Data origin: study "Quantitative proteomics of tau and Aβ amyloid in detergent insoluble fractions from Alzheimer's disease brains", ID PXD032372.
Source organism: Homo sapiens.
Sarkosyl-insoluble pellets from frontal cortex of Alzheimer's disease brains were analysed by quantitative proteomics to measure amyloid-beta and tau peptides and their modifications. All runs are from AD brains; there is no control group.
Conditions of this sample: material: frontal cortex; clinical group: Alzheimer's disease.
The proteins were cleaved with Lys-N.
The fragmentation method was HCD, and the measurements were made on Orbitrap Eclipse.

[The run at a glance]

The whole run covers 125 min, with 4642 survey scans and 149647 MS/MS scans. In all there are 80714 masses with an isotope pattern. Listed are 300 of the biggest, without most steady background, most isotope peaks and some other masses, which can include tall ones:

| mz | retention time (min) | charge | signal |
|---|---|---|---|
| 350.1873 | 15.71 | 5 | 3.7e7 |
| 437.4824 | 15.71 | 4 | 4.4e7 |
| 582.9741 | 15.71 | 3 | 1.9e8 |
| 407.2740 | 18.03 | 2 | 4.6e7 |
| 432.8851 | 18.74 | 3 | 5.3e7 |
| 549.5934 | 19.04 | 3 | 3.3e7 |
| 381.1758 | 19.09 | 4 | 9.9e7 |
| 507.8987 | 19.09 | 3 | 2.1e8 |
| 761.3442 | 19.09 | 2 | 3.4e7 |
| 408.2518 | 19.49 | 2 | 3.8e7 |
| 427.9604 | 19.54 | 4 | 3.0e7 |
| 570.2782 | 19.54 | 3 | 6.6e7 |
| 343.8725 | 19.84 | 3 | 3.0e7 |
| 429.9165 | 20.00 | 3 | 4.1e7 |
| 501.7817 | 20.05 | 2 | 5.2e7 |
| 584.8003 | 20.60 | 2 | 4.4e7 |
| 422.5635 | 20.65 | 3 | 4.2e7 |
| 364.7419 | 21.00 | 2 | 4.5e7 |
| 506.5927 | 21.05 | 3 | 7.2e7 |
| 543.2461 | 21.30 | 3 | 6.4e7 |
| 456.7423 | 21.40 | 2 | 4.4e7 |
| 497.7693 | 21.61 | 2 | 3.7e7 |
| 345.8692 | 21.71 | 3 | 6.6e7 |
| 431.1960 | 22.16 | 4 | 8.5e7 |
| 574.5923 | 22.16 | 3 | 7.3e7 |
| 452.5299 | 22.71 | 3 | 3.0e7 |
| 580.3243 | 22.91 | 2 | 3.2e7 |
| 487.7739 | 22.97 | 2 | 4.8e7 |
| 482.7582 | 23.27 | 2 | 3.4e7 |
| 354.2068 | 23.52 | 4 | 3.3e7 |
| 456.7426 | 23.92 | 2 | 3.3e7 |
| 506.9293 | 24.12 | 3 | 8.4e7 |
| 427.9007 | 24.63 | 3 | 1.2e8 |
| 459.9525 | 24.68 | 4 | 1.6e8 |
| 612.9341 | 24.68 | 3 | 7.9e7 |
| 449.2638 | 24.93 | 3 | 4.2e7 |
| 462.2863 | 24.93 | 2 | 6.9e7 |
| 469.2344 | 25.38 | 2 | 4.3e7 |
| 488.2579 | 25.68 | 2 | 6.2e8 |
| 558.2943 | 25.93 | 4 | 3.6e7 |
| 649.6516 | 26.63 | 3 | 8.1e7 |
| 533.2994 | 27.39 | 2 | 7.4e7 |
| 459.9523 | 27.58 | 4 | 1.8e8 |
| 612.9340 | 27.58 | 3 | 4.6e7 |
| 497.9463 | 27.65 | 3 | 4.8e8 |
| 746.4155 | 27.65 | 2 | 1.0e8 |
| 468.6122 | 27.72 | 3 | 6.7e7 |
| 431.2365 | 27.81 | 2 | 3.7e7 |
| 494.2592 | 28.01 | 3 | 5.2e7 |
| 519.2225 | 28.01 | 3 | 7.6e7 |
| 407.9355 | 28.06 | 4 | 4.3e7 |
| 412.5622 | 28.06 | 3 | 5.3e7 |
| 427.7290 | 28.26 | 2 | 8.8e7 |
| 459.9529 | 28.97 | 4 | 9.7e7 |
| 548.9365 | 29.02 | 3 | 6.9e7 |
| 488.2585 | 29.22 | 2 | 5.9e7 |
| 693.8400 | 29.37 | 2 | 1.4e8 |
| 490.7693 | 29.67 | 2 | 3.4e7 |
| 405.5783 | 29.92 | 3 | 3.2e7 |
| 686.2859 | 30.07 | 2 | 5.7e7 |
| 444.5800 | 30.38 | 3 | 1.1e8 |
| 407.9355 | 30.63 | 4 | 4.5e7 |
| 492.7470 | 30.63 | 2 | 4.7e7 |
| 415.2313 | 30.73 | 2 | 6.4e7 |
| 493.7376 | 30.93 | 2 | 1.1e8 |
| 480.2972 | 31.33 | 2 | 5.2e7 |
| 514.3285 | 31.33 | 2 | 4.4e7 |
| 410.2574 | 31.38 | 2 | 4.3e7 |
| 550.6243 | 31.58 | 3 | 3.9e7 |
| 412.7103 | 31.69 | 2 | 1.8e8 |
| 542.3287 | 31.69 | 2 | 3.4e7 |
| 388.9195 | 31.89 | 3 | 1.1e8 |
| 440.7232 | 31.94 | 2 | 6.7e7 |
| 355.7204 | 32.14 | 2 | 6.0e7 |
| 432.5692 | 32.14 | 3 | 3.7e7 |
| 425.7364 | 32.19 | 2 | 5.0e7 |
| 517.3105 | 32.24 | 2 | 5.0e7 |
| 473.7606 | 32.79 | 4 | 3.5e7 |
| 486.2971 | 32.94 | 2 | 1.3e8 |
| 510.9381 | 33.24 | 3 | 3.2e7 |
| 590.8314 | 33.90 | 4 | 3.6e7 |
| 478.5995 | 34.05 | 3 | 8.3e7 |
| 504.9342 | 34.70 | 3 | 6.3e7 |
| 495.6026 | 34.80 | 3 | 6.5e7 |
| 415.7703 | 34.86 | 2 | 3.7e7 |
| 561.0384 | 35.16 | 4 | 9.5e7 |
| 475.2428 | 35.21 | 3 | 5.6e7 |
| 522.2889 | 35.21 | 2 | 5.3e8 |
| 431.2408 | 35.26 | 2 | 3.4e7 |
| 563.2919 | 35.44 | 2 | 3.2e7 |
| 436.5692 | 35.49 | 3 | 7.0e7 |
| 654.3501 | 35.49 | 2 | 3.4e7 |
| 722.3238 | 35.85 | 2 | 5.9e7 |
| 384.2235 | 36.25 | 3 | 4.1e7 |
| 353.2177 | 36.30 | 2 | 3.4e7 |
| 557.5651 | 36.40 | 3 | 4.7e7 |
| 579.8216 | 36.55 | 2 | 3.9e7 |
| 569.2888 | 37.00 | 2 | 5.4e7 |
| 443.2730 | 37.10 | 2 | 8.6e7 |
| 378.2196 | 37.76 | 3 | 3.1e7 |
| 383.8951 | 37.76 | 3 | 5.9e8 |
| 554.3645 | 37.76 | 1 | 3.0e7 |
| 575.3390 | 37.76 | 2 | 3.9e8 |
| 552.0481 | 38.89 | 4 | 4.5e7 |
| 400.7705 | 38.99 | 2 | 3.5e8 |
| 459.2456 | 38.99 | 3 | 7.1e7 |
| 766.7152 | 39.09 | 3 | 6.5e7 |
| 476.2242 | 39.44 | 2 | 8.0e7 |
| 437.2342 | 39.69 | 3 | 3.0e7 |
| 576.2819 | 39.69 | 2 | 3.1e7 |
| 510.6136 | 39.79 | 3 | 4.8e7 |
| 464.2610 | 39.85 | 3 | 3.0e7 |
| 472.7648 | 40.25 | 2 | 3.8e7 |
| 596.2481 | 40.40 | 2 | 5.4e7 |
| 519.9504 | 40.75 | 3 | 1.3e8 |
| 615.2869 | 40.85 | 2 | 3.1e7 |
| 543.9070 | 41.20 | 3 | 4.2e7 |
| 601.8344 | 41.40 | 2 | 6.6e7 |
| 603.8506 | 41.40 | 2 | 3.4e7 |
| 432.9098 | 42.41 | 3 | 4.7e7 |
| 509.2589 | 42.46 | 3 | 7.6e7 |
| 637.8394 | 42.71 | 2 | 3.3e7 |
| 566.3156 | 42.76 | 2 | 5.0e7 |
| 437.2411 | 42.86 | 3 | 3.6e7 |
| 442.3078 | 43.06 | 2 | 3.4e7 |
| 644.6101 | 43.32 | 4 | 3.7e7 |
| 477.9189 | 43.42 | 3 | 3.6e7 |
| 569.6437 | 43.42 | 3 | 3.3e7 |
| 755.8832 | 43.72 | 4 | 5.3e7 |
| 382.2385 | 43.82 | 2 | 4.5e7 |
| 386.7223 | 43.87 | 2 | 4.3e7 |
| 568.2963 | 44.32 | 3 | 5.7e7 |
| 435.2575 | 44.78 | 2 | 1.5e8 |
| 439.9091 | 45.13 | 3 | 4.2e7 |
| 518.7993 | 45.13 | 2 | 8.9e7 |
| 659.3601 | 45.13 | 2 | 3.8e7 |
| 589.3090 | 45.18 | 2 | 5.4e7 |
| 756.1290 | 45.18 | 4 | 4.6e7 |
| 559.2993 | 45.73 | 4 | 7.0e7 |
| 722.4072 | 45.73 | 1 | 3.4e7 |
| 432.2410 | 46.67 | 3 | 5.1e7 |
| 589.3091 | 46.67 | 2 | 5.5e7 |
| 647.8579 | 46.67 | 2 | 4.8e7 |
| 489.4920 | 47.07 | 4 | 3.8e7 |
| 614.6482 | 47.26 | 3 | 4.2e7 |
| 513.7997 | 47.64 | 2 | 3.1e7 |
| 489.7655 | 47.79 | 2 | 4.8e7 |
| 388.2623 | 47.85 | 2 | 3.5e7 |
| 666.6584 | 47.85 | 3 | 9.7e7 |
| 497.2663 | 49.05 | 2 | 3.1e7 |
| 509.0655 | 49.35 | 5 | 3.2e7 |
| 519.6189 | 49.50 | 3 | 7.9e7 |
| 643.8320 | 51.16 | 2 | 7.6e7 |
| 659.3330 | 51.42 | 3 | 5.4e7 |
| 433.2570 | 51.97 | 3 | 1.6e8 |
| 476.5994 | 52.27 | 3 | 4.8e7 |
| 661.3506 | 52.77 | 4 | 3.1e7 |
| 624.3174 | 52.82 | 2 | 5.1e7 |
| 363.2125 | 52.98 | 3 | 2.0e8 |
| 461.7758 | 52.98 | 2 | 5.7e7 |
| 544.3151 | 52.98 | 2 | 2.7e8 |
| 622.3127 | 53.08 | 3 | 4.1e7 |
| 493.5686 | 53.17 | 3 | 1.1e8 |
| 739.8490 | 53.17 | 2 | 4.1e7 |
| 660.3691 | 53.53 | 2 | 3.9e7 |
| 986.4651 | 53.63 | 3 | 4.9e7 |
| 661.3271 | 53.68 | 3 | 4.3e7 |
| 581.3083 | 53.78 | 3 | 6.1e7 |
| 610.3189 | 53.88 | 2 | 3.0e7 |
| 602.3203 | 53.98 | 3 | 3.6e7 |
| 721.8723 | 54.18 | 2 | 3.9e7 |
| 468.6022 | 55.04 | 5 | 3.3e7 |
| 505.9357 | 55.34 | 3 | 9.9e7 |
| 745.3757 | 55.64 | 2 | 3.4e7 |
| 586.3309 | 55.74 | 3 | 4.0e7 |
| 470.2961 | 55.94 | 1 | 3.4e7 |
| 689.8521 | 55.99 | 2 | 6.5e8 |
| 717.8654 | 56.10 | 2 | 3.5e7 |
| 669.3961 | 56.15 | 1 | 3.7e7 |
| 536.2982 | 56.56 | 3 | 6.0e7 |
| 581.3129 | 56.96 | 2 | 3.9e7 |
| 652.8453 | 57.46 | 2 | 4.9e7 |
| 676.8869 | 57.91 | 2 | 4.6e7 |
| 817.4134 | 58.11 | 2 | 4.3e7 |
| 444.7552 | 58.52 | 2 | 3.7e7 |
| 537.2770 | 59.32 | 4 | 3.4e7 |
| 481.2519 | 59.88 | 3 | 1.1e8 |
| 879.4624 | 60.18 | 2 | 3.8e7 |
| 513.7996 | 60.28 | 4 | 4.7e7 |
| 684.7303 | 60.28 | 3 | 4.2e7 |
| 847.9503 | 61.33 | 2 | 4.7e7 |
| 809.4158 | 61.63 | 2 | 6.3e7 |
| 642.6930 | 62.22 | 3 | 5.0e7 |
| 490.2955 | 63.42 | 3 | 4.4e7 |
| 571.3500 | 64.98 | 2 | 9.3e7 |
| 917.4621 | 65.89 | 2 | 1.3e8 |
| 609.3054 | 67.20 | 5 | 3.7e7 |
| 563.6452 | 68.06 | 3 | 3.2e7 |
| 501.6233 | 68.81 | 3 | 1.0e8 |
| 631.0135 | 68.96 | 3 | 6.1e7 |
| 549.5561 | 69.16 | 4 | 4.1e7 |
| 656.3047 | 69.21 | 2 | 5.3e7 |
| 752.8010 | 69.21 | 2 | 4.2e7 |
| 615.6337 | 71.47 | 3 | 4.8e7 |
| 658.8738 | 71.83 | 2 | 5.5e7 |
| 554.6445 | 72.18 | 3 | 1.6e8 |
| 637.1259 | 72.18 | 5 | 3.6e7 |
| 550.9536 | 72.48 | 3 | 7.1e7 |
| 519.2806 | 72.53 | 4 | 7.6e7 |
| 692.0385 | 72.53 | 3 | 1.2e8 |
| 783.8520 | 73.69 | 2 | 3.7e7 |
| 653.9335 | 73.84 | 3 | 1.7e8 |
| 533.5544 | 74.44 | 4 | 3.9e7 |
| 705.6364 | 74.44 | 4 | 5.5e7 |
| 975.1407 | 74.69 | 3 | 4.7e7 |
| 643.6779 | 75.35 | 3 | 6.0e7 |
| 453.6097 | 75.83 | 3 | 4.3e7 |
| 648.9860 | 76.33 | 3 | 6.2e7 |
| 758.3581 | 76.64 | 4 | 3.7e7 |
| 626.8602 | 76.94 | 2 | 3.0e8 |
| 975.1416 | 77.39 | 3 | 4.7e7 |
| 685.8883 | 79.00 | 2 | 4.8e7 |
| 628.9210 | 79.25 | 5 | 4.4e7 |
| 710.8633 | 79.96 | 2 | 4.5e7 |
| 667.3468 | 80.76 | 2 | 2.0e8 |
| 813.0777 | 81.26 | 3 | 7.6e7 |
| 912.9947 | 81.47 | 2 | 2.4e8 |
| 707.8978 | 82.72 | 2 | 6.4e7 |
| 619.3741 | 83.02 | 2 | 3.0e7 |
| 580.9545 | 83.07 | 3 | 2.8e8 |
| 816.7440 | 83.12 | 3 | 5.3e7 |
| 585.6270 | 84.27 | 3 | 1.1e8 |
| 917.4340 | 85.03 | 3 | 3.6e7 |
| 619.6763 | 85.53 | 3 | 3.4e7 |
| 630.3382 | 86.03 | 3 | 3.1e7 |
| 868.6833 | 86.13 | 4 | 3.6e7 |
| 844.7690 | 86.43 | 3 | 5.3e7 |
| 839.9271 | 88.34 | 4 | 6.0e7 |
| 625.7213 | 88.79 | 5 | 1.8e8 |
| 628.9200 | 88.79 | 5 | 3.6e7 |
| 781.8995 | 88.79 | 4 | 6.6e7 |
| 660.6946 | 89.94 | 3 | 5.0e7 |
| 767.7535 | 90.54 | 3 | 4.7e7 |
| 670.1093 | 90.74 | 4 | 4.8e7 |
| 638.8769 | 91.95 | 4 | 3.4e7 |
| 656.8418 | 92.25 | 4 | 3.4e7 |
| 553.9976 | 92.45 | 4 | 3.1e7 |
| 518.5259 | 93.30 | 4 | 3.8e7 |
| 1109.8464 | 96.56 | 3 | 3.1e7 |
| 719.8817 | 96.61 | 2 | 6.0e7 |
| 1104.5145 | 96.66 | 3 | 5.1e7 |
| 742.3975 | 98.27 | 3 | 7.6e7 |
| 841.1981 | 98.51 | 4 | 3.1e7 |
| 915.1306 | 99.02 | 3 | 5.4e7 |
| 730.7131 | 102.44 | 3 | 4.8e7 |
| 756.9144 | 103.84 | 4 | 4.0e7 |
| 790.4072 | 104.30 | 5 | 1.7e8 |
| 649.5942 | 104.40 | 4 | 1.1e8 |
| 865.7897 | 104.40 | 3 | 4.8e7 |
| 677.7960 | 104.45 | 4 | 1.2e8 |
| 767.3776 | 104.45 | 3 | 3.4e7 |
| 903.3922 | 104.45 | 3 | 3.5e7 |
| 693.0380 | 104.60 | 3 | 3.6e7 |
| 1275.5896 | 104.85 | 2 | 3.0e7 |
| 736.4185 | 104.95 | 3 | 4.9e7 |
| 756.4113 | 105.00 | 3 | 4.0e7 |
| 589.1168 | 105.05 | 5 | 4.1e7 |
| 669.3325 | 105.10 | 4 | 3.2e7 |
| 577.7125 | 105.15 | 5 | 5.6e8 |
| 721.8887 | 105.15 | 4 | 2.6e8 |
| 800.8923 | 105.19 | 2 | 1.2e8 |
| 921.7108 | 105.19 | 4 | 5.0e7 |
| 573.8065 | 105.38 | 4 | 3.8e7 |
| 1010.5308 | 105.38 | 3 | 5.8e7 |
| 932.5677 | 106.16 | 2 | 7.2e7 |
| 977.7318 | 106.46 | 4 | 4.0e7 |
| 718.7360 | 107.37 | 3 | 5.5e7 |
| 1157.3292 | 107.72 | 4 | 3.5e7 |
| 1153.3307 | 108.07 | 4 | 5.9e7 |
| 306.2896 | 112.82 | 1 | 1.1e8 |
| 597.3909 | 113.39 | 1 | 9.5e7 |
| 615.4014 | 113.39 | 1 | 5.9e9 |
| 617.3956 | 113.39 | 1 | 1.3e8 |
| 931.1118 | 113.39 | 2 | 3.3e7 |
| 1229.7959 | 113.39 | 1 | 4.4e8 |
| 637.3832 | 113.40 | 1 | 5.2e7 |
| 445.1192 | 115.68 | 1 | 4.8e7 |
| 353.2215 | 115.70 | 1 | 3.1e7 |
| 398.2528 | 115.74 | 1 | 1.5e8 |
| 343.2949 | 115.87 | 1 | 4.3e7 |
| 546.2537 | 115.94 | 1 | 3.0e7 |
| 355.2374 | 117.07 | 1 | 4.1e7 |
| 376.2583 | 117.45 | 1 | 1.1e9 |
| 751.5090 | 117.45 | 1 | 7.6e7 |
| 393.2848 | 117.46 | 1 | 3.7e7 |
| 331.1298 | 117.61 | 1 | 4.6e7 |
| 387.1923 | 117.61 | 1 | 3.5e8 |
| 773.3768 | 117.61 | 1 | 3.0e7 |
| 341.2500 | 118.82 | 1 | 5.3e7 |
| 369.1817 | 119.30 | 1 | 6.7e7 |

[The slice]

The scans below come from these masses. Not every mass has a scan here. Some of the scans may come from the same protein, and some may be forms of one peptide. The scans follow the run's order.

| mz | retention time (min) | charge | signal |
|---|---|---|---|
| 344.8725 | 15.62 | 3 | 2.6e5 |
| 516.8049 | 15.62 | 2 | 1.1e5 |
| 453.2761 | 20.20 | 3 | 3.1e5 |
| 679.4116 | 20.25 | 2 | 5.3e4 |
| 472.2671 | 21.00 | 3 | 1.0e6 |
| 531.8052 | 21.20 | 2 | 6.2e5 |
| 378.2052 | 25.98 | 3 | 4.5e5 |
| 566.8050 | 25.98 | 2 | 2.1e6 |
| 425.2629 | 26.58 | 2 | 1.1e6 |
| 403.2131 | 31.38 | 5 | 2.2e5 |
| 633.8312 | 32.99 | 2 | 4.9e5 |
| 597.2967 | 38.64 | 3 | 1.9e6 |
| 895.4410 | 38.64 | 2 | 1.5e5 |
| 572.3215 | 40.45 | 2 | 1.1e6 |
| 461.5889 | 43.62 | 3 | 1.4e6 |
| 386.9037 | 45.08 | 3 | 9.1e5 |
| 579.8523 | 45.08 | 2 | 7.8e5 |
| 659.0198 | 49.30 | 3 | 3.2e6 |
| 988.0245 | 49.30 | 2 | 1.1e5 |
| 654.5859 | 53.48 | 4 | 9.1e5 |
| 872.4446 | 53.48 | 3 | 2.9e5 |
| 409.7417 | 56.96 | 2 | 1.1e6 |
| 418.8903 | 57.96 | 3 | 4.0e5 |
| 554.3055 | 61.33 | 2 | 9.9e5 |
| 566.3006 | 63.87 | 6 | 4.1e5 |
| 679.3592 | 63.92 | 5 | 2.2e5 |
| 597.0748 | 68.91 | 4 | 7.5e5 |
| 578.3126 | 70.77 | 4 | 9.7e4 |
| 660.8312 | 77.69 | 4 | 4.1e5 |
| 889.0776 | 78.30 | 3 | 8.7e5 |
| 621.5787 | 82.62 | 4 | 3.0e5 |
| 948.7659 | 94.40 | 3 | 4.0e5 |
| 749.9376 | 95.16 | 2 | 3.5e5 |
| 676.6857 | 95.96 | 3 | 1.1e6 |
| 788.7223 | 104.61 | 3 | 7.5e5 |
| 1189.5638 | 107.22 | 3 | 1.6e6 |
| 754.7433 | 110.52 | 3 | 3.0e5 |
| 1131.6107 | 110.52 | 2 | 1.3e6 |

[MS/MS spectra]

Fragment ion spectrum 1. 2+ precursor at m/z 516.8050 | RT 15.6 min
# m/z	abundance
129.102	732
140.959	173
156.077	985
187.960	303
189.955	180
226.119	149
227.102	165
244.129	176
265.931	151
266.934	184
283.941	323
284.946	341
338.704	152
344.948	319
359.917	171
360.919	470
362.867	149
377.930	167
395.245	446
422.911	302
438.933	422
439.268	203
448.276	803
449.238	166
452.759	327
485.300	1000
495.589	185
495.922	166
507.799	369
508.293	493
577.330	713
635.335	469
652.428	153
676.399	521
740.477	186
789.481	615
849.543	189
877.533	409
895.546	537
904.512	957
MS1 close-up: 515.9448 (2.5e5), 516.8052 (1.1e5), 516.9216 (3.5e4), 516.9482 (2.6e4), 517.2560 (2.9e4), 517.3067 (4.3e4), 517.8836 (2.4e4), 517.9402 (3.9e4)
Best candidate: KDLVKRHH
Probability: 0.99
Ion assignments:
156.077  y1+
226.119  b2-H2O+
227.102  b2-NH3+
244.129  b2+
338.704  y5++
395.245  y6++
439.268  b7++
449.238  y3+
452.759  y7++
507.799  parent-H2O++
508.293  parent-NH3++
577.330  y4+
676.399  y5+
740.477  b6+
789.481  y6+
849.543  a7+
877.533  b7+
904.512  y7+

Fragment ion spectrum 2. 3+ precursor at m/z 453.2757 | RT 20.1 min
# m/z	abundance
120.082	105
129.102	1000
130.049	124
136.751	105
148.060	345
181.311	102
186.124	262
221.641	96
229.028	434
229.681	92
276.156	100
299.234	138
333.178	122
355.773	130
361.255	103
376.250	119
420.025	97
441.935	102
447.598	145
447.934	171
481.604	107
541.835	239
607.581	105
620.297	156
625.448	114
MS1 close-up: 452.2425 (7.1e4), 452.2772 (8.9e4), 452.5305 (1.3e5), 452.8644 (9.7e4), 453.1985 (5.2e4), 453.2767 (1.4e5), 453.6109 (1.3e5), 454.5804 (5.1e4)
Best candidate: KKRVLLGETGKE
Probability: 0.99
Ion assignments:
129.102  b2++
130.049  y1-H2O+
148.060  y1+
186.124  GK internal
276.156  y2+
333.178  y3+
361.255  b6-NH3++
447.598  parent-NH3+++
447.934  parent-NH3+++ isotope
541.835  b10++
620.297  y6+
625.448  b5+

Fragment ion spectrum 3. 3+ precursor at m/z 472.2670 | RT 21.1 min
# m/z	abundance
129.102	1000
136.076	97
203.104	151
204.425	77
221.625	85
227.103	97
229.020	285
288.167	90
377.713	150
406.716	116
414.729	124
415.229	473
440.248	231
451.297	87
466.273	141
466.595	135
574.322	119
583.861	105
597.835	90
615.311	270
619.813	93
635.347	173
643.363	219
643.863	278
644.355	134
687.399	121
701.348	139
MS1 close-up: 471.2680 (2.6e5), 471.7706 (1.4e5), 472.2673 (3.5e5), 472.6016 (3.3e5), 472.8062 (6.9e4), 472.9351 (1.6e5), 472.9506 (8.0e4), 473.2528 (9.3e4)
Best candidate: KKTTDLIKEHTT
Probability: 0.99
Ion assignments:
129.102  b2++
203.104  y2-H2O+
466.273  parent-H2O+++
466.595  parent-NH3+++
574.322  b5+
597.835  b10++
615.311  y5+
635.347  y11-NH3++
643.863  y11++
687.399  b6+

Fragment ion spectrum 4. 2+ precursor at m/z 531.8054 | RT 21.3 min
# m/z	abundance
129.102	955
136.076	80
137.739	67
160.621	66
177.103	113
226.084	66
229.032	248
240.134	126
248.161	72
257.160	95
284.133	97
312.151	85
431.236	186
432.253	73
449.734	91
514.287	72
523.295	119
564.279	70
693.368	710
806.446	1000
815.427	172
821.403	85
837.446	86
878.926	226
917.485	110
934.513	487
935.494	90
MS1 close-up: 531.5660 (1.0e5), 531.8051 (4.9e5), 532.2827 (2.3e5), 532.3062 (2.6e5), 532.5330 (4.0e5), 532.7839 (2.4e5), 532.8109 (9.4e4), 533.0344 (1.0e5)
Best candidate: KQIYVGRAQ
Probability: 0.95
Ion assignments:
136.076  imm Y
240.134  b2-NH3+
257.160  b2+
431.236  y4+
523.295  parent-NH3++
693.368  y6+
806.446  y7+
917.485  y8-NH3+
934.513  y8+

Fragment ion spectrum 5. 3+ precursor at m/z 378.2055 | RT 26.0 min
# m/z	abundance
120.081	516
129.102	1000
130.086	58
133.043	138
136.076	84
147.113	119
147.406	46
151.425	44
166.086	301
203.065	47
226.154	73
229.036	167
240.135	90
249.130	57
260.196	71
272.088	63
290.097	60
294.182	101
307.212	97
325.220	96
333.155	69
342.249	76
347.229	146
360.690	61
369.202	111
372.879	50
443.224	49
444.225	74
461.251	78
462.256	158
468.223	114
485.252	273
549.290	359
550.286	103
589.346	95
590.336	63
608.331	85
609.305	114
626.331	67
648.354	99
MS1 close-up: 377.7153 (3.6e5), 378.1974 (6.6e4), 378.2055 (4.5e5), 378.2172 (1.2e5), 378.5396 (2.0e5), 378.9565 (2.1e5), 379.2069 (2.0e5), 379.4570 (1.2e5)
Best candidate: KPVC[+57.0215]VSDSLK
Probability: 0.99
Ion assignments:
129.102  y1-H2O+
130.086  y1-NH3+
133.043  imm C(cam)
147.113  y1+
226.154  b2+
260.196  y2+
272.088  SDS-H2O internal
290.097  SDS internal
307.212  b3-H2O+
325.220  b3+
347.229  y3+
462.256  y4+
468.223  b4-NH3+
485.252  b4+
549.290  y5+
648.354  y6+

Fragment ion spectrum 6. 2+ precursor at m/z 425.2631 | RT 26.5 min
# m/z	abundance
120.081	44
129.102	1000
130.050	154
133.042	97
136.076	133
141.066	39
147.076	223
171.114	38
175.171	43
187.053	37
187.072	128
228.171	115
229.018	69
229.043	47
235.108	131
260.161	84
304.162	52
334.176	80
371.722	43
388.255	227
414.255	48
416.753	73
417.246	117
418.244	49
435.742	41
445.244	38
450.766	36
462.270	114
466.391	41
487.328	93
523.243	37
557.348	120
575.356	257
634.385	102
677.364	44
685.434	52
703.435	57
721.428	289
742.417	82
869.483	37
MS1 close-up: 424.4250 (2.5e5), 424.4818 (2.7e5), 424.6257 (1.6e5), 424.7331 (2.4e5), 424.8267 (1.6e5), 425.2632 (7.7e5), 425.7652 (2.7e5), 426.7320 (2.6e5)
Best candidate: KSFVKLQ
Probability: 0.99
Ion assignments:
120.081  imm F
130.050  y1-NH3+
147.076  y1+
260.161  y2+
334.176  SFV internal
388.255  y3+
416.753  parent-NH3++
445.244  b4-NH3+
462.270  b4+
487.328  y4+
634.385  y5+
685.434  b6-H2O+
721.428  y6+

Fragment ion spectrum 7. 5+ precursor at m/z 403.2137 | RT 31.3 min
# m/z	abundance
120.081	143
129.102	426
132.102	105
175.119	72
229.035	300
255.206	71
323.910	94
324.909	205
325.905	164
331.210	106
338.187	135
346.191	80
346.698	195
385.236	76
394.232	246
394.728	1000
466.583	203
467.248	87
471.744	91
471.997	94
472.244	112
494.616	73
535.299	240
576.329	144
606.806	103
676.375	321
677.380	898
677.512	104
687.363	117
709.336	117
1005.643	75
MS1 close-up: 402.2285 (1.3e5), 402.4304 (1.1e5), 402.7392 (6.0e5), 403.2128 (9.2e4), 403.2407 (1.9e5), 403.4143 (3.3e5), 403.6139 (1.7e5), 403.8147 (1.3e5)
Best candidate: KGGEDKARQVAAEHGFGVR
Probability: 0.90
Ion assignments:
120.081  imm F
175.119  y1+
331.210  y3+
466.583  y13+++
472.244  y9++
535.299  y5+

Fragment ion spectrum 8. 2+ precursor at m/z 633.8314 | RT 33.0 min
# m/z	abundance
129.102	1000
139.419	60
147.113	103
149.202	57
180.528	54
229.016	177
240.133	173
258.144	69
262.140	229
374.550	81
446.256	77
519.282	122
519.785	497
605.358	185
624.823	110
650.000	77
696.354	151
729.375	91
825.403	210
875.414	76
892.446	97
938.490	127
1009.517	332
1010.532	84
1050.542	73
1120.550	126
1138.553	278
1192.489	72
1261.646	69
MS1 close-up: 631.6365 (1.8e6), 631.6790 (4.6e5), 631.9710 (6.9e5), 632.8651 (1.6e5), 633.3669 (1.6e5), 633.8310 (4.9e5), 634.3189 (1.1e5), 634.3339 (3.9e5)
Best candidate: KEAIEGTYIDK
Probability: 0.99
Ion assignments:
129.102  y1-H2O+
147.113  y1+
240.133  b2-H2O+
258.144  b2+
262.140  y2+
624.823  parent-H2O++
696.354  y6+
729.375  b7+
825.403  y7+
875.414  b8-NH3+
892.446  b8+
938.490  y8+
1009.517  y9+
1120.550  b10+
1138.553  y10+

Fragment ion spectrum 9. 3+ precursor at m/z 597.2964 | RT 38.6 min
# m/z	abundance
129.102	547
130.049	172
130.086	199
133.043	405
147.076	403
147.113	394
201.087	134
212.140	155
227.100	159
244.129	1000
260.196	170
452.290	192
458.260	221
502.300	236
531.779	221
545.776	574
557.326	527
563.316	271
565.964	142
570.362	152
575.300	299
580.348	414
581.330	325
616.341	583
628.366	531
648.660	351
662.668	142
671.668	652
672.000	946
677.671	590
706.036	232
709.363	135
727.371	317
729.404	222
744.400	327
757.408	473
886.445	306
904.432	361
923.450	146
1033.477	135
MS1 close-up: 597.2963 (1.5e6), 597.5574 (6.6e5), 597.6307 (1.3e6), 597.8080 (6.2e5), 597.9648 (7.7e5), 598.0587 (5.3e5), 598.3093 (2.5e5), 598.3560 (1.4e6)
Best candidate: KLTDVAEEC[+57.0215]QNNQLK
Probability: 0.99
Ion assignments:
129.102  y1-H2O+
130.086  y1-NH3+
133.043  imm C(cam)
147.113  y1+
260.196  y2+
458.260  b4+
502.300  y4+
557.326  b5+
616.341  y5+
628.366  b6+
727.371  y6-NH3+
744.400  y6+
757.408  b7+
886.445  b8+
904.432  y7+
1033.477  y8+

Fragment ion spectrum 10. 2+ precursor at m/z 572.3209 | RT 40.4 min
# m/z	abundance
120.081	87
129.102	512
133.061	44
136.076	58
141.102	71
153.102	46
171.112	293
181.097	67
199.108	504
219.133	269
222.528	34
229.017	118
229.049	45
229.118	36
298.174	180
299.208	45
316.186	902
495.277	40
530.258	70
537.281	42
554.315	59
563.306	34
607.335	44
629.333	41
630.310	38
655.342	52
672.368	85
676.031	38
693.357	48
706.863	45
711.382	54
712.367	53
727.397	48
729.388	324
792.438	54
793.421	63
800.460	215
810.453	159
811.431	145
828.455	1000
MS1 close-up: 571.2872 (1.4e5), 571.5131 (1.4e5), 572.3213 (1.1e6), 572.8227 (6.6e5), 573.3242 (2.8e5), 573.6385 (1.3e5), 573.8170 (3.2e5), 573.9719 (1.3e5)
Best candidate: KAVNSATGVPTV
Probability: 0.90
Ion assignments:
171.112  AV internal
181.097  PT-H2O internal
199.108  PT internal
219.133  y2+
298.174  y3-H2O+
299.208  b3+
316.186  y3+
655.342  b7-NH3+
672.368  b7+
711.382  b8-H2O+
712.367  b8-NH3+
729.388  b8+
800.460  a9+
810.453  b9-H2O+
811.431  b9-NH3+
828.455  b9+

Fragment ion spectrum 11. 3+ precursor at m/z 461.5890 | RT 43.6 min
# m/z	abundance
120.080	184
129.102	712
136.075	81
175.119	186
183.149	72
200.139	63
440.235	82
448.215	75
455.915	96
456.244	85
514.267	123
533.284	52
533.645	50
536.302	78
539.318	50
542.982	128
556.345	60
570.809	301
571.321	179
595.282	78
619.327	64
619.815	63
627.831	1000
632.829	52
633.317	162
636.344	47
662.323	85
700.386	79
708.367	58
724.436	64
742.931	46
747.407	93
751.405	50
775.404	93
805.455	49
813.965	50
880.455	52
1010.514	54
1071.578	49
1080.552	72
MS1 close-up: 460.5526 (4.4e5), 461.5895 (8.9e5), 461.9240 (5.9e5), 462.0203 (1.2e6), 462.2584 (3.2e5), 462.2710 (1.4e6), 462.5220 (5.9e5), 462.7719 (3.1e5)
Best candidate: KNIYRLFSADR
Probability: 0.99
Ion assignments:
120.080  imm F
136.075  imm Y
175.119  y1+
448.215  y4+
455.915  parent-NH3+++
514.267  y8++
570.809  y9++
595.282  y5+
627.831  y10++
708.367  y6+
Likely also present: KVKAEPAKIEAFRASLS, charge 4, m/z 462.02; its peaks: b5+ 556.345, b7+ 724.436, y7+ 751.405, y8+ 880.455

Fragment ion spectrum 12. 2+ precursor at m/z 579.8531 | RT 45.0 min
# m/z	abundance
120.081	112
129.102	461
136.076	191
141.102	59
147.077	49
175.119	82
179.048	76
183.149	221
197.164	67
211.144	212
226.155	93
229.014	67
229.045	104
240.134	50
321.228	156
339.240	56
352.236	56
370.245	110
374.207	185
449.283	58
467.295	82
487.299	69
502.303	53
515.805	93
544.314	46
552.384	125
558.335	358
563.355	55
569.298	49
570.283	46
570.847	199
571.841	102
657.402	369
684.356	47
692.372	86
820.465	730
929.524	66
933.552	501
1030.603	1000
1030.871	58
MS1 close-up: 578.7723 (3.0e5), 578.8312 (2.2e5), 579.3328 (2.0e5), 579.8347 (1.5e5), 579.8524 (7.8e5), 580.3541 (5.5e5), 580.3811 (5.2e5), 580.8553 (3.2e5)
Best candidate: KPLYVALAQR
Probability: 0.99
Ion assignments:
136.076  imm Y
175.119  y1+
183.149  PL-CO internal
211.144  PL internal
226.155  b2+
321.228  b3-H2O+
339.240  b3+
374.207  PLY internal
487.299  y4+
502.303  b4+
515.805  y9++
544.314  PLYVA internal
558.335  y5+
570.847  parent-H2O++
657.402  y6+
820.465  y7+
933.552  y8+
1030.603  y9+

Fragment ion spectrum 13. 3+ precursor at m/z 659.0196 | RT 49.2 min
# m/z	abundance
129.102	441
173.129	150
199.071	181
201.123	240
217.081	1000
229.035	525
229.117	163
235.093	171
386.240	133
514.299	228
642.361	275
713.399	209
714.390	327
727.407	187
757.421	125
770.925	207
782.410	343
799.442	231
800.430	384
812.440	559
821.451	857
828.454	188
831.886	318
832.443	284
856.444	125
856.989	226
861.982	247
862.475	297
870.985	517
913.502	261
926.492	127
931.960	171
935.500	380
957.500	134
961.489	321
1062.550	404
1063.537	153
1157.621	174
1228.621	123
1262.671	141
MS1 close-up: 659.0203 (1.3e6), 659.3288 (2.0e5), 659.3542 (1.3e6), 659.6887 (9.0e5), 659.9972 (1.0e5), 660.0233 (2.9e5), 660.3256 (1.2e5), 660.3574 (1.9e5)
Best candidate: KSVAQQASLTEQRLTVES
Probability: 0.99
Ion assignments:
173.129  SL-CO internal
201.123  SL internal
217.081  y2-H2O+
229.117  VE internal
235.093  y2+
386.240  b4+
514.299  b5+
642.361  b6+
713.399  b7+
714.390  b13++
770.925  b14++
782.410  b8-H2O+
800.430  b8+
812.440  b15-H2O++
821.451  b15++
832.443  y7+
861.982  b16-H2O++
862.475  b16-NH3++
870.985  b16++
913.502  b9+
926.492  b17-H2O++
935.500  b17++
961.489  y8+
1062.550  y9+
1157.621  y10-H2O+
1262.671  y11+

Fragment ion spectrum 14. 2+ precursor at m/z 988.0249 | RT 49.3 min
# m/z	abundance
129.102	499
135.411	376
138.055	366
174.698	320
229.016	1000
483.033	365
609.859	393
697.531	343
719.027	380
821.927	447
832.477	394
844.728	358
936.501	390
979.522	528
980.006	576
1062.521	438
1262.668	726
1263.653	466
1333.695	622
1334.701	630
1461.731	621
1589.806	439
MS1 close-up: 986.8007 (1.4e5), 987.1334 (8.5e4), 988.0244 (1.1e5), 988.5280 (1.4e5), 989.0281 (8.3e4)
Best candidate: KSVAQQASLTEQRLTVES
Probability: 0.90
Ion assignments:
821.927  y15-H2O++
979.522  parent-NH3++
1062.521  y9+
1262.668  y11+
1333.695  y12+
1334.701  y12+ isotope
1461.731  y13+
1589.806  y14+

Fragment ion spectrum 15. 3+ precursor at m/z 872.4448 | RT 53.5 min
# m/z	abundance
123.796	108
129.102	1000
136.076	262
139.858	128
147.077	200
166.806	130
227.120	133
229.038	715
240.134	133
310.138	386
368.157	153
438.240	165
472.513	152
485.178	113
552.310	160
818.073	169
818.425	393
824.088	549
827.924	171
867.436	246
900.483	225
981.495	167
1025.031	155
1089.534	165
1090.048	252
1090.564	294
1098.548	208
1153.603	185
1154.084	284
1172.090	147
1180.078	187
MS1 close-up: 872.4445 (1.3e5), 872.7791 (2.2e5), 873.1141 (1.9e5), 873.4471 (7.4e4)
Best candidate: KQQQQLLNLRQEQYYSEKYQ
Probability: 0.90
Ion assignments:
136.076  imm Y
147.077  y1+
240.134  b2-NH3+
310.138  y2+
438.240  y3+
981.495  b15++
1025.031  b16++
1089.534  b17++
1153.603  b18++
1180.078  y18++

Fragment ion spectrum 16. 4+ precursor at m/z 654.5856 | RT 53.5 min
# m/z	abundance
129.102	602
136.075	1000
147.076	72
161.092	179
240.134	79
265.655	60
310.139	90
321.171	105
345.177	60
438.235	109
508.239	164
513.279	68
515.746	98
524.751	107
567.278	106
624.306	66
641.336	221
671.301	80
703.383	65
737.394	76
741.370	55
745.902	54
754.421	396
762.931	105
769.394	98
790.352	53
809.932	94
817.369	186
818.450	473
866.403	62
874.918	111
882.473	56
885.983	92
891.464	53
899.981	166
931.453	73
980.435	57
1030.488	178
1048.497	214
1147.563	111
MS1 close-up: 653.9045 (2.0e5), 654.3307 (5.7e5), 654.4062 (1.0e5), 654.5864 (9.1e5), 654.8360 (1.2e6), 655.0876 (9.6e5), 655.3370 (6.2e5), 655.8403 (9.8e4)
The same neutral mass as scan 15, in a different charge state and at about the same time. Recurring here: scan 15's y1+, y2+ and y3+.
Best candidate: KQQQQLLNLRQEQYYSEKYQ
Probability: 0.99
Ion assignments:
136.075  imm Y
147.076  y1+
240.134  b2-NH3+
310.139  y2+
321.171  b5++
345.177  SEK internal
438.235  y3+
508.239  YSEK internal
513.279  b4+
567.278  y4+
624.306  b5-NH3+
641.336  b5+
737.394  b6-NH3+
745.902  b12-NH3++
754.421  b6+
769.394  b18+++
809.932  b13-NH3++
817.369  y6+
818.450  b13++
866.403  y13-NH3++
874.918  y13++
891.464  b14-NH3++
899.981  b14++
931.453  y14++
980.435  y7+

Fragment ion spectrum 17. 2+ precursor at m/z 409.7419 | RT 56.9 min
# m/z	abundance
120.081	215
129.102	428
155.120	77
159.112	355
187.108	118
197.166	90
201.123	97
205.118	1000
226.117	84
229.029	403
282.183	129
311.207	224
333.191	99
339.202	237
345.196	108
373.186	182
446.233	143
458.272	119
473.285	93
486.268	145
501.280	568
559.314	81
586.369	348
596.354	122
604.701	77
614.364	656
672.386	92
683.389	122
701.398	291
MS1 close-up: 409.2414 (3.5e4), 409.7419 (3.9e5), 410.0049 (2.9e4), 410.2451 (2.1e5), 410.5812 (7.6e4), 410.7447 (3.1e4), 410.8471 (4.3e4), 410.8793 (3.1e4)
Best candidate: KFGPALSV
Probability: 0.99
Ion assignments:
120.081  imm F
187.108  y2-H2O+
201.123  LS internal
205.118  y2+
226.117  GPA internal
333.191  b3+
339.202  GPAL internal
373.186  FGPA internal
473.285  a5+
501.280  b5+
586.369  a6+
596.354  b6-H2O+
614.364  b6+
683.389  b7-H2O+
701.398  b7+

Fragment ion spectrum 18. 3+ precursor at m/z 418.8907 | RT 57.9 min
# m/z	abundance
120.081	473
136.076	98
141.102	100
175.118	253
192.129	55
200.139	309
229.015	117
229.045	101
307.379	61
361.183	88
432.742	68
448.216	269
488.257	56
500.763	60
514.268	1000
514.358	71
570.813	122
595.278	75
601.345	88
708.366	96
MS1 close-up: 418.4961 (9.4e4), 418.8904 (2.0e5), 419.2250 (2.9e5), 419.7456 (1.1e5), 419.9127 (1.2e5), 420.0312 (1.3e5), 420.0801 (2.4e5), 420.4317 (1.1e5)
Relative to scan 11, this peptide measures about 128.09 Da lighter. Recurring here: that scan's y1+, y4+, y5+, y6+, y8++ and y9++.
Best candidate: NIYRLFSADR
Probability: 0.99
Ion assignments:
120.081  imm F
136.076  imm Y
175.118  y1+
200.139  a2+
361.183  y3+
432.742  y7++
448.216  y4+
514.268  y8++
570.813  y9++
595.278  y5+
708.366  y6+

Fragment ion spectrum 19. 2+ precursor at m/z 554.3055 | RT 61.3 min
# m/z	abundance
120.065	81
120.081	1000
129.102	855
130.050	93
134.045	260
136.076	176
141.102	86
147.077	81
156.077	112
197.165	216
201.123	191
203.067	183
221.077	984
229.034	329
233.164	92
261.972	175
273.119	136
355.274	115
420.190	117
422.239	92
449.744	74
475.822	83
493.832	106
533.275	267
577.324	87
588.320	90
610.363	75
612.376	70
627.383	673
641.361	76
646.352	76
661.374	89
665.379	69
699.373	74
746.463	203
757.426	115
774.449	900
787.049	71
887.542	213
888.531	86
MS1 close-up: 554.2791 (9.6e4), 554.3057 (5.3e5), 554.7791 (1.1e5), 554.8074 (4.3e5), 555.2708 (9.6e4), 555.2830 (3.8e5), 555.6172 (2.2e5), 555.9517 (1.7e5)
Best candidate: KIISGQFLSD
Probability: 0.99
Ion assignments:
120.081  imm F
134.045  y1+
201.123  IS internal
203.067  y2-H2O+
221.077  y2+
273.119  SGQ internal
355.274  b3+
420.190  SGQF internal
610.363  b6-NH3+
627.383  b6+
757.426  b7-NH3+
774.449  b7+
887.542  b8+

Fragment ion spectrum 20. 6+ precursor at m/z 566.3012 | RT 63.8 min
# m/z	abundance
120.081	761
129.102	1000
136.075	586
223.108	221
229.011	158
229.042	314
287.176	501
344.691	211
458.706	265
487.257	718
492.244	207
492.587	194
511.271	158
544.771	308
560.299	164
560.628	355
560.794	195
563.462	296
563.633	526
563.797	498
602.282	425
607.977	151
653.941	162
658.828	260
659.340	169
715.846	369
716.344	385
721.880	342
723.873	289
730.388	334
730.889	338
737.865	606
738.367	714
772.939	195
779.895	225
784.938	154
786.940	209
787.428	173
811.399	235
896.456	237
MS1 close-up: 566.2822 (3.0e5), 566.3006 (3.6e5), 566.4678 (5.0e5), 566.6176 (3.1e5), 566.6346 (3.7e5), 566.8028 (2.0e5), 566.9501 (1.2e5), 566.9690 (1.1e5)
Best candidate: KQDRITRYQGVNLYVKNLDDGIDDERLR
Probability: 0.90
Ion assignments:
120.081  b2-H2O++
136.075  imm Y
287.176  y4++
344.691  y5++
487.257  y8++
511.271  b4-NH3+
544.771  y9++
563.462  parent-NH3^6
563.633  parent-NH3^6 isotope
563.797  parent-NH3^6 2nd isotope
602.282  y10++
658.828  y11++
715.846  y12++
716.344  y12++ isotope
721.880  b12-NH3++
730.388  b12++
730.889  b12++ isotope
779.895  y13++
786.940  b13++

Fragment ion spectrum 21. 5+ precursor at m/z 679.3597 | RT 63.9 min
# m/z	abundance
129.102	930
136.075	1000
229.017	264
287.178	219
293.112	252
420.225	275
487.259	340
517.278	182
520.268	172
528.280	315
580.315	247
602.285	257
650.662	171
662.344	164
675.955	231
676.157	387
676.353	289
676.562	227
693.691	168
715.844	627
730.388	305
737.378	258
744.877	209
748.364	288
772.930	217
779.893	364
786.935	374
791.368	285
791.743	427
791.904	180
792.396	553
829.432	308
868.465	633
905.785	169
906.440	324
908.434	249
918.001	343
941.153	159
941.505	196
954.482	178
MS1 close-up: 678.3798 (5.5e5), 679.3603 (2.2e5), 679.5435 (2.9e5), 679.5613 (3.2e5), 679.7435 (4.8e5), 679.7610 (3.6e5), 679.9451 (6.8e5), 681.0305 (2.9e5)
Same neutral mass as scan 20, in a different charge state and at about the same time. Recurring here: scan 20's b12++, b13++, y4++, y8++, y10++, y12++ and y13++.
Best candidate: KQDRITRYQGVNLYVKNLDDGIDDERLR
Probability: 0.90
Ion assignments:
136.075  imm Y
287.178  y4++
487.259  y8++
520.268  y13+++
528.280  b4+
602.285  y10++
675.955  parent-NH3^5
676.157  parent-NH3^5 isotope
676.353  parent-NH3^5 2nd isotope
715.844  y12++
730.388  b12++
779.893  y13++
786.935  b13++
829.432  y14++
868.465  b14++
918.001  b15++

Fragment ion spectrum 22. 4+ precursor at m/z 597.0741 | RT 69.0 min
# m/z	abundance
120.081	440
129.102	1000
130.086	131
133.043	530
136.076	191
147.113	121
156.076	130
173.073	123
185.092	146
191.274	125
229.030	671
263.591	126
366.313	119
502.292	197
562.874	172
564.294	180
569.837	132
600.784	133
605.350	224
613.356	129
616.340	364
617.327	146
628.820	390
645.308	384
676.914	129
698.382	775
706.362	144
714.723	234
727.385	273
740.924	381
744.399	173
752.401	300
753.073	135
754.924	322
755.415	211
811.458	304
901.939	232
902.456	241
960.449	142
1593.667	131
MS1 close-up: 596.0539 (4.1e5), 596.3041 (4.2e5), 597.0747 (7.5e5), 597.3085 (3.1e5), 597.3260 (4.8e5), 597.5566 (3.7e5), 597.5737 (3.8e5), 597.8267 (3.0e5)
Compared with scan 9, this peptide measures about 595.40 Da heavier. Shared peaks include that scan's y1+, y4+, y5+ and y6+.
Best candidate: KLLIQKLTDVAEEC[+57.0215]QNNQLK
Probability: 0.90
Ion assignments:
129.102  y1-H2O+
130.086  y1-NH3+
133.043  imm C(cam)
147.113  y1+
502.292  y4+
616.340  y5+
676.914  b12++
727.385  y6-NH3+
744.399  y6+
753.073  y19+++

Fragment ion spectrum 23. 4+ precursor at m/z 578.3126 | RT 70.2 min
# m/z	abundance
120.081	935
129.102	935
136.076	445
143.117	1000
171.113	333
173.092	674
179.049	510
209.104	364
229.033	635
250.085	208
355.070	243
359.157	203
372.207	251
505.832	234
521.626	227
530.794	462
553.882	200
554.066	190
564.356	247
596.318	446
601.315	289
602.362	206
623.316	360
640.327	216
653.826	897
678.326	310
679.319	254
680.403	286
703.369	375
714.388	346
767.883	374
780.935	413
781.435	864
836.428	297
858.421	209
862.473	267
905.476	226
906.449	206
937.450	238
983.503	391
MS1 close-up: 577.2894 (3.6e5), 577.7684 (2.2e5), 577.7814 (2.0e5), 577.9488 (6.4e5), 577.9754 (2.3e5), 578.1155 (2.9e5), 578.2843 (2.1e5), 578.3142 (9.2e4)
Best candidate: KKVGTYVEVDMFGLPVDTRR
Probability: 0.90
Ion assignments:
120.081  imm F
129.102  b2++
136.076  imm Y
372.207  y6++
530.794  y9++
596.318  y10++
653.826  y11++
703.369  y12++
767.883  y13++

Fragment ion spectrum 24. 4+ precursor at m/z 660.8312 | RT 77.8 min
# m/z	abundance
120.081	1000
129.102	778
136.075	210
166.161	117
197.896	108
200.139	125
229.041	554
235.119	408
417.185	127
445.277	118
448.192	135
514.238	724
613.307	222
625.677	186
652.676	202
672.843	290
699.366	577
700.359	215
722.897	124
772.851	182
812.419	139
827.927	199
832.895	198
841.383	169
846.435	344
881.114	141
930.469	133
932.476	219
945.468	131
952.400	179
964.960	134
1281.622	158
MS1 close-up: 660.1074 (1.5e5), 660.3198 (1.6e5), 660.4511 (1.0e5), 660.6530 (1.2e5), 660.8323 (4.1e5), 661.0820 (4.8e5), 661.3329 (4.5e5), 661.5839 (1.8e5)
Best candidate: KAEVAAEFLNDRVPNC[+57.0215]NVVPHFN
Probability: 0.90
Ion assignments:
120.081  imm F
200.139  b2+
235.119  PH internal
417.185  y3+
514.238  y4+
613.307  y5+
672.843  b12++
699.366  b7+
827.927  b15++
832.895  y14-NH3++
841.383  y14++
846.435  b8+
964.960  b17++

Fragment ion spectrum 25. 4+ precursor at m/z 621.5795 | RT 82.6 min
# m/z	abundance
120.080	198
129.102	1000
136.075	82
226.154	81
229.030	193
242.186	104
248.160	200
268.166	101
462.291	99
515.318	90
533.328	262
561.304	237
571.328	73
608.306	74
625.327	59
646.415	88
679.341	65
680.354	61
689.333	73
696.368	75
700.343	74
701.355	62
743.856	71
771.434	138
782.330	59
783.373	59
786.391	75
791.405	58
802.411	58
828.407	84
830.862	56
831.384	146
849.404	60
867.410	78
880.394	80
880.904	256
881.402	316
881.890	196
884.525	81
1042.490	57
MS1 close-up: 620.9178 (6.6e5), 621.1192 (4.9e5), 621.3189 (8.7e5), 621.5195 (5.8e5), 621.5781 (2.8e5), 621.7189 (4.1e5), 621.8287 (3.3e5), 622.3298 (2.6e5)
Best candidate: KTSPFPILLSFENHVDSPKQQA
Probability: 0.90
Ion assignments:
120.080  imm F
561.304  b5+
571.328  y5+
700.343  y12++
743.856  y13++
771.434  b7+
884.525  b8+

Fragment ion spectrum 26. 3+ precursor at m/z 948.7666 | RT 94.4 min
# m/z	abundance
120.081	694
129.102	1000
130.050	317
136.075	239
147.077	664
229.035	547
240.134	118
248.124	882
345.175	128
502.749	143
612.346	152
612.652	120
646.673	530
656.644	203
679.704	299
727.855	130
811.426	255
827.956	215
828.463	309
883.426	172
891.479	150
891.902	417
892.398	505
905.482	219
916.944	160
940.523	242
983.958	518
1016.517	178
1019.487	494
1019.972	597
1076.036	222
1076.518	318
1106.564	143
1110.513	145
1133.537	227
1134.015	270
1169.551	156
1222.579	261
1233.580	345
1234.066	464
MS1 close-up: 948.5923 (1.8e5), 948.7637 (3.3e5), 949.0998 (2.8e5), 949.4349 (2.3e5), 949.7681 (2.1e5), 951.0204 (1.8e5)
Best candidate: KSEPSSPDHGSSTIEQDLAALDAEMTQ
Probability: 0.90
Ion assignments:
130.050  y1-NH3+
147.077  y1+
248.124  y2+
345.175  b3+
891.902  b17++
892.398  b17++ isotope
983.958  b19++
1019.487  b20++
1076.036  b21++
1133.537  b22++
1233.580  b24++

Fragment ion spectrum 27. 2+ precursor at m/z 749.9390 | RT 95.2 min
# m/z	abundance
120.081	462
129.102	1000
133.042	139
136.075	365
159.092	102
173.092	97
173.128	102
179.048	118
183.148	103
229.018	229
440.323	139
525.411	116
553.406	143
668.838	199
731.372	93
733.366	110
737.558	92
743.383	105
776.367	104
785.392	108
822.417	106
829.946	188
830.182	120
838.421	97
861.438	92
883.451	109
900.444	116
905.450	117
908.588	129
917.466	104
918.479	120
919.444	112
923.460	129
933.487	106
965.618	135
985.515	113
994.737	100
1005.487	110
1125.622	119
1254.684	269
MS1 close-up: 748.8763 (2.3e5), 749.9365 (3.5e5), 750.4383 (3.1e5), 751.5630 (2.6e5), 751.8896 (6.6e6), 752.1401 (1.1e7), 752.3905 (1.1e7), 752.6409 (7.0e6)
Best candidate: KVLVIGAGGLGC[+57.0215]ELL
Probability: 0.90
Ion assignments:
133.042  imm C(cam)
440.323  b4+
525.411  a5+
553.406  b5+
743.383  y7-H2O+
908.588  b10+
965.618  b11+
1254.684  b13+

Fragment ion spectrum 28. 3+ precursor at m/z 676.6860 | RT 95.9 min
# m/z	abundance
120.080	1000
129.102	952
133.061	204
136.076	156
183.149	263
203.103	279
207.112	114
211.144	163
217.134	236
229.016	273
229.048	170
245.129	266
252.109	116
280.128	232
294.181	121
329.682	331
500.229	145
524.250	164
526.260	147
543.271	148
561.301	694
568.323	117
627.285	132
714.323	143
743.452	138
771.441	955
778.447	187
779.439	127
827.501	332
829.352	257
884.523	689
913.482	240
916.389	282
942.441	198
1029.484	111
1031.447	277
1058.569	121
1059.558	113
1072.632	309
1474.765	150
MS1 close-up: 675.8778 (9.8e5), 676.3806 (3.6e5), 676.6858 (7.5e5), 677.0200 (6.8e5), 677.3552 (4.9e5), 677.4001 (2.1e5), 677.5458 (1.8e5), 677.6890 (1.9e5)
Against scan 25, the neutral mass is about 455.25 Da lighter. The peaks in common include scan 25's b5+, b7+ and b8+.
Best candidate: KTSPFPILLSFENHVDSP
Probability: 0.90
Ion assignments:
120.080  imm F
183.149  PI-CO internal
203.103  y2+
211.144  PI internal
217.134  PF-CO internal
245.129  PF internal
252.109  NH internal
329.682  b6++
561.301  b5+
771.441  b7+
884.523  b8+
913.482  b16++
1031.447  y9+

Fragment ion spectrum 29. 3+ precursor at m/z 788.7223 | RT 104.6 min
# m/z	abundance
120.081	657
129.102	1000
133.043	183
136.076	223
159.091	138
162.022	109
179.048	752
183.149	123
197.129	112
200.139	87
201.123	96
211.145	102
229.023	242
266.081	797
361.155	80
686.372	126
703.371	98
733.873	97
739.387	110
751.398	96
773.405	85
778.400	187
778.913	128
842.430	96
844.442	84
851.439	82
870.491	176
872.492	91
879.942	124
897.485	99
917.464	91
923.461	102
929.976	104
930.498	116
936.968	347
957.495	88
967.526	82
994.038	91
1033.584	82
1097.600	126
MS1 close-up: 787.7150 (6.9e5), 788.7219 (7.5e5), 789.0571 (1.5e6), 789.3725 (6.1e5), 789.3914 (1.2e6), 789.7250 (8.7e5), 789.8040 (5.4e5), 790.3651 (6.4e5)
Best candidate: KSIDNKALYDTFSAFGNILSC[+57.0215]
Probability: 0.90
Ion assignments:
120.081  imm F
133.043  imm C(cam)
136.076  imm Y
179.048  y1+
200.139  KA internal
201.123  SI internal
266.081  y2+
361.155  y3-H2O+
686.372  b6+
733.873  b13-NH3++
842.430  b15-H2O++
851.439  b15++
870.491  b8+
879.942  b16++
936.968  b17++
1033.584  b9+

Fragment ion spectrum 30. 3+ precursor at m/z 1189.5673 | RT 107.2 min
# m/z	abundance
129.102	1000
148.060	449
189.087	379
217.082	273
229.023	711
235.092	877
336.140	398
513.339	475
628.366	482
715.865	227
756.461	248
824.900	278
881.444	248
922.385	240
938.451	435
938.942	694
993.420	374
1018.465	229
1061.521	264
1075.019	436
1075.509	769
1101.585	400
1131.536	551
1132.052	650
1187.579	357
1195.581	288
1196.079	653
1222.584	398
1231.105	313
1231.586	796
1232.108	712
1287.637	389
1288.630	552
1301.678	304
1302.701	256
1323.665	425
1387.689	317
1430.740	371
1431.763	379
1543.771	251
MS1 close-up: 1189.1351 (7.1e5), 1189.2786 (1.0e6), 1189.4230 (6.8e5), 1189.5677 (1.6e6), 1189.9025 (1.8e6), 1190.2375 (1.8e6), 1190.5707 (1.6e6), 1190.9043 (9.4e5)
Best candidate: KITAVDKTEDSLEGC[+57.0215]LDC[+57.0215]LLQALAQNNTETSE
Probability: 0.99
Ion assignments:
148.060  y1+
189.087  TS internal
217.082  y2-H2O+
235.092  y2+
336.140  y3+
513.339  b5+
628.366  b6+
715.865  b13++
756.461  b7+
922.385  y8+
938.451  b17++
993.420  y9+
1018.465  b18++
1075.019  b19++
1101.585  b10+
1131.536  b20++
1195.581  b21++
1196.079  b21++ isotope
1222.584  b22-NH3++
1231.105  b22++
1287.637  b23++
1301.678  b12+
1430.740  b13+

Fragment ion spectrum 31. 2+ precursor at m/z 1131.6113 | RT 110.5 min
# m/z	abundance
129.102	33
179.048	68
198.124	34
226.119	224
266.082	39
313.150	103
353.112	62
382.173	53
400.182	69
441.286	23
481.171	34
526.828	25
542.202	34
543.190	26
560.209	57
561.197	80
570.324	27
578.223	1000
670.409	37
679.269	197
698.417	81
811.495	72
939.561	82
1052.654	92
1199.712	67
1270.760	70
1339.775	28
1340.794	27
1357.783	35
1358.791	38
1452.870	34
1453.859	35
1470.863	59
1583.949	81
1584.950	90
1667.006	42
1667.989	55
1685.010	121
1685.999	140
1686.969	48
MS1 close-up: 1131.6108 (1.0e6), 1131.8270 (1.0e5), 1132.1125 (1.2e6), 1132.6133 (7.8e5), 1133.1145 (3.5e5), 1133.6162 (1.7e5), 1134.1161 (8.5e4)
Best candidate: KIQASGILQLFASLLTPQSSC[+57.0215]
Probability: 0.99
Ion assignments:
179.048  y1+
198.124  PQ-CO internal
226.119  PQ internal
266.082  y2+
313.150  PQS internal
353.112  y3+
400.182  PQSS internal
441.286  b4+
481.171  y4+
526.828  b10++
560.209  y5-H2O+
561.197  y5-NH3+
578.223  y5+
679.269  y6+
698.417  b7+
811.495  b8+
939.561  b9+
1052.654  b10+
1199.712  b11+
1270.760  b12+
1339.775  b13-H2O+
1357.783  b13+
1358.791  b13+ isotope
1452.870  b14-H2O+
1470.863  b14+
1583.949  b15+
1584.950  b15+ isotope
1667.006  b16-H2O+
1667.989  b16-NH3+
1685.010  b16+
1685.999  b16+ isotope

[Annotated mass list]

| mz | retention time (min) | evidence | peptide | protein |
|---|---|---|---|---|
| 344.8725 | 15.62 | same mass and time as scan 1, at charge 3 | KDLVKRHH | PLCB1 |
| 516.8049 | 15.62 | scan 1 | KDLVKRHH | PLCB1 |
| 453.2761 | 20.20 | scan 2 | KKRVLLGETGKE | RPS11 |
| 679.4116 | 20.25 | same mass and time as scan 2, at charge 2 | KKRVLLGETGKE | RPS11 |
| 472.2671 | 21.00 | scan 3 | KKTTDLIKEHTT | PLCB1 |
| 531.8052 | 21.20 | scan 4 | KQIYVGRAQ | PABPC1 (or a close relative) |
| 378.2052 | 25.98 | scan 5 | KPVC[+57.0215]VSDSLK | PLCB1 |
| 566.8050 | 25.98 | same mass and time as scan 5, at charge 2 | KPVC[+57.0215]VSDSLK | PLCB1 |
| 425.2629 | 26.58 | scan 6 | KSFVKLQ | PLCB1 |
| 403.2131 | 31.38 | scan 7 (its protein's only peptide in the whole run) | KGGEDKARQVAAEHGFGVR | PCSK2 (rests on one peptide) |
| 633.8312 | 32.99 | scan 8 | KEAIEGTYIDK | RPS11 |
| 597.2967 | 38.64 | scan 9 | KLTDVAEEC[+57.0215]QNNQLK | PLCB1 |
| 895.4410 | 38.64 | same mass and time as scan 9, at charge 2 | KLTDVAEEC[+57.0215]QNNQLK | PLCB1 |
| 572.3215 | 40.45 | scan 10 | KAVNSATGVPTV | PABPC1 (or a close relative) |
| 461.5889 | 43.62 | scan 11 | KNIYRLFSADR | PLCB1 |
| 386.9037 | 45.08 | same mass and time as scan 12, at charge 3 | KPLYVALAQR | PABPC1 (or a close relative) |
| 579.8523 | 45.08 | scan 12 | KPLYVALAQR | PABPC1 (or a close relative) |
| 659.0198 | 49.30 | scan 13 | KSVAQQASLTEQRLTVES | RAP1GDS1 |
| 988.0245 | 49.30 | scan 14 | KSVAQQASLTEQRLTVES | RAP1GDS1 |
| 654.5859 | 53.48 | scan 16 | KQQQQLLNLRQEQYYSEKYQ | PLCB1 |
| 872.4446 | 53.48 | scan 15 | KQQQQLLNLRQEQYYSEKYQ | PLCB1 |
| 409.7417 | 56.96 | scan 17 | KFGPALSV | PABPC1 (or a close relative) |
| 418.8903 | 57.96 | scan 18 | NIYRLFSADR | PLCB1 |
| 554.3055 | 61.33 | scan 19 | KIISGQFLSD | PLCB1 |
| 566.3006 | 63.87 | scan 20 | KQDRITRYQGVNLYVKNLDDGIDDERLR | PABPC1 |
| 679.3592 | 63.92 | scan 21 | KQDRITRYQGVNLYVKNLDDGIDDERLR | PABPC1 |
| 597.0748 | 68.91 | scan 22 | KLLIQKLTDVAEEC[+57.0215]QNNQLK | PLCB1 |
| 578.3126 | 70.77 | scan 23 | KKVGTYVEVDMFGLPVDTRR | PLCB1 |
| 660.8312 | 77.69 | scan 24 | KAEVAAEFLNDRVPNC[+57.0215]NVVPHFN | UBA3 |
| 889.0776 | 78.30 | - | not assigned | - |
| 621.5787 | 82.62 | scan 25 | KTSPFPILLSFENHVDSPKQQA | PLCB1 |
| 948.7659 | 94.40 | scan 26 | KSEPSSPDHGSSTIEQDLAALDAEMTQ | PLCB1 |
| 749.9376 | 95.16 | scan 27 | KVLVIGAGGLGC[+57.0215]ELL | UBA3 |
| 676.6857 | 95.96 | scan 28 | KTSPFPILLSFENHVDSP | PLCB1 |
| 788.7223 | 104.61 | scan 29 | KSIDNKALYDTFSAFGNILSC[+57.0215] | PABPC1 (or a close relative) |
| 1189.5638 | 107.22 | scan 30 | KITAVDKTEDSLEGC[+57.0215]LDC[+57.0215]LLQALAQNNTETSE | RAP1GDS1 |
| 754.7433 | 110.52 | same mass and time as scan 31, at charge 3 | KIQASGILQLFASLLTPQSSC[+57.0215] | RAP1GDS1 |
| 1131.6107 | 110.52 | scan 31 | KIQASGILQLFASLLTPQSSC[+57.0215] | RAP1GDS1 |

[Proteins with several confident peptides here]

- Scans 1, 3, 5, 6, 9, 11, 15, 16, 18, 19, 22, 23, 25, 26 and 28: 14 peptides of 1-phosphatidylinositol 4,5-bisphosphate phosphodiesterase beta-1 (PLCB1, Q9NQ66). These scans cover residues 14-23, 172-182, 401-422, 681-710, 917-923, 931-950, 977-1003, 1011-1030 and 1036-1055 of its 1216 residues.
- Scans 2 and 8: 2 peptides of Small ribosomal subunit protein uS17 (RPS11, P62280). These scans cover residues 20-31 and 48-58 of its 158 residues.
- Scans 4, 10, 12, 17, 20, 21 and 29: 6 peptides of Polyadenylate-binding protein 1 (PABPC1, P11940). These scans cover residues 108-128, 213-220, 259-267, 284-311, 361-370 and 625-636 of its 636 residues. 5 of the peptides could also come from a close relative.
- Scans 13, 14, 30 and 31: 3 peptides of Rap1 GTPase-GDP dissociation stimulator 1 (RAP1GDS1, P52306). These scans cover residues 12-64 and 590-607 of its 607 residues.
- Scans 24 and 27: 2 peptides of NEDD8-activating enzyme E1 catalytic subunit (UBA3, Q8TBC4). These scans cover residues 71-85 and 124-146 of its 463 residues.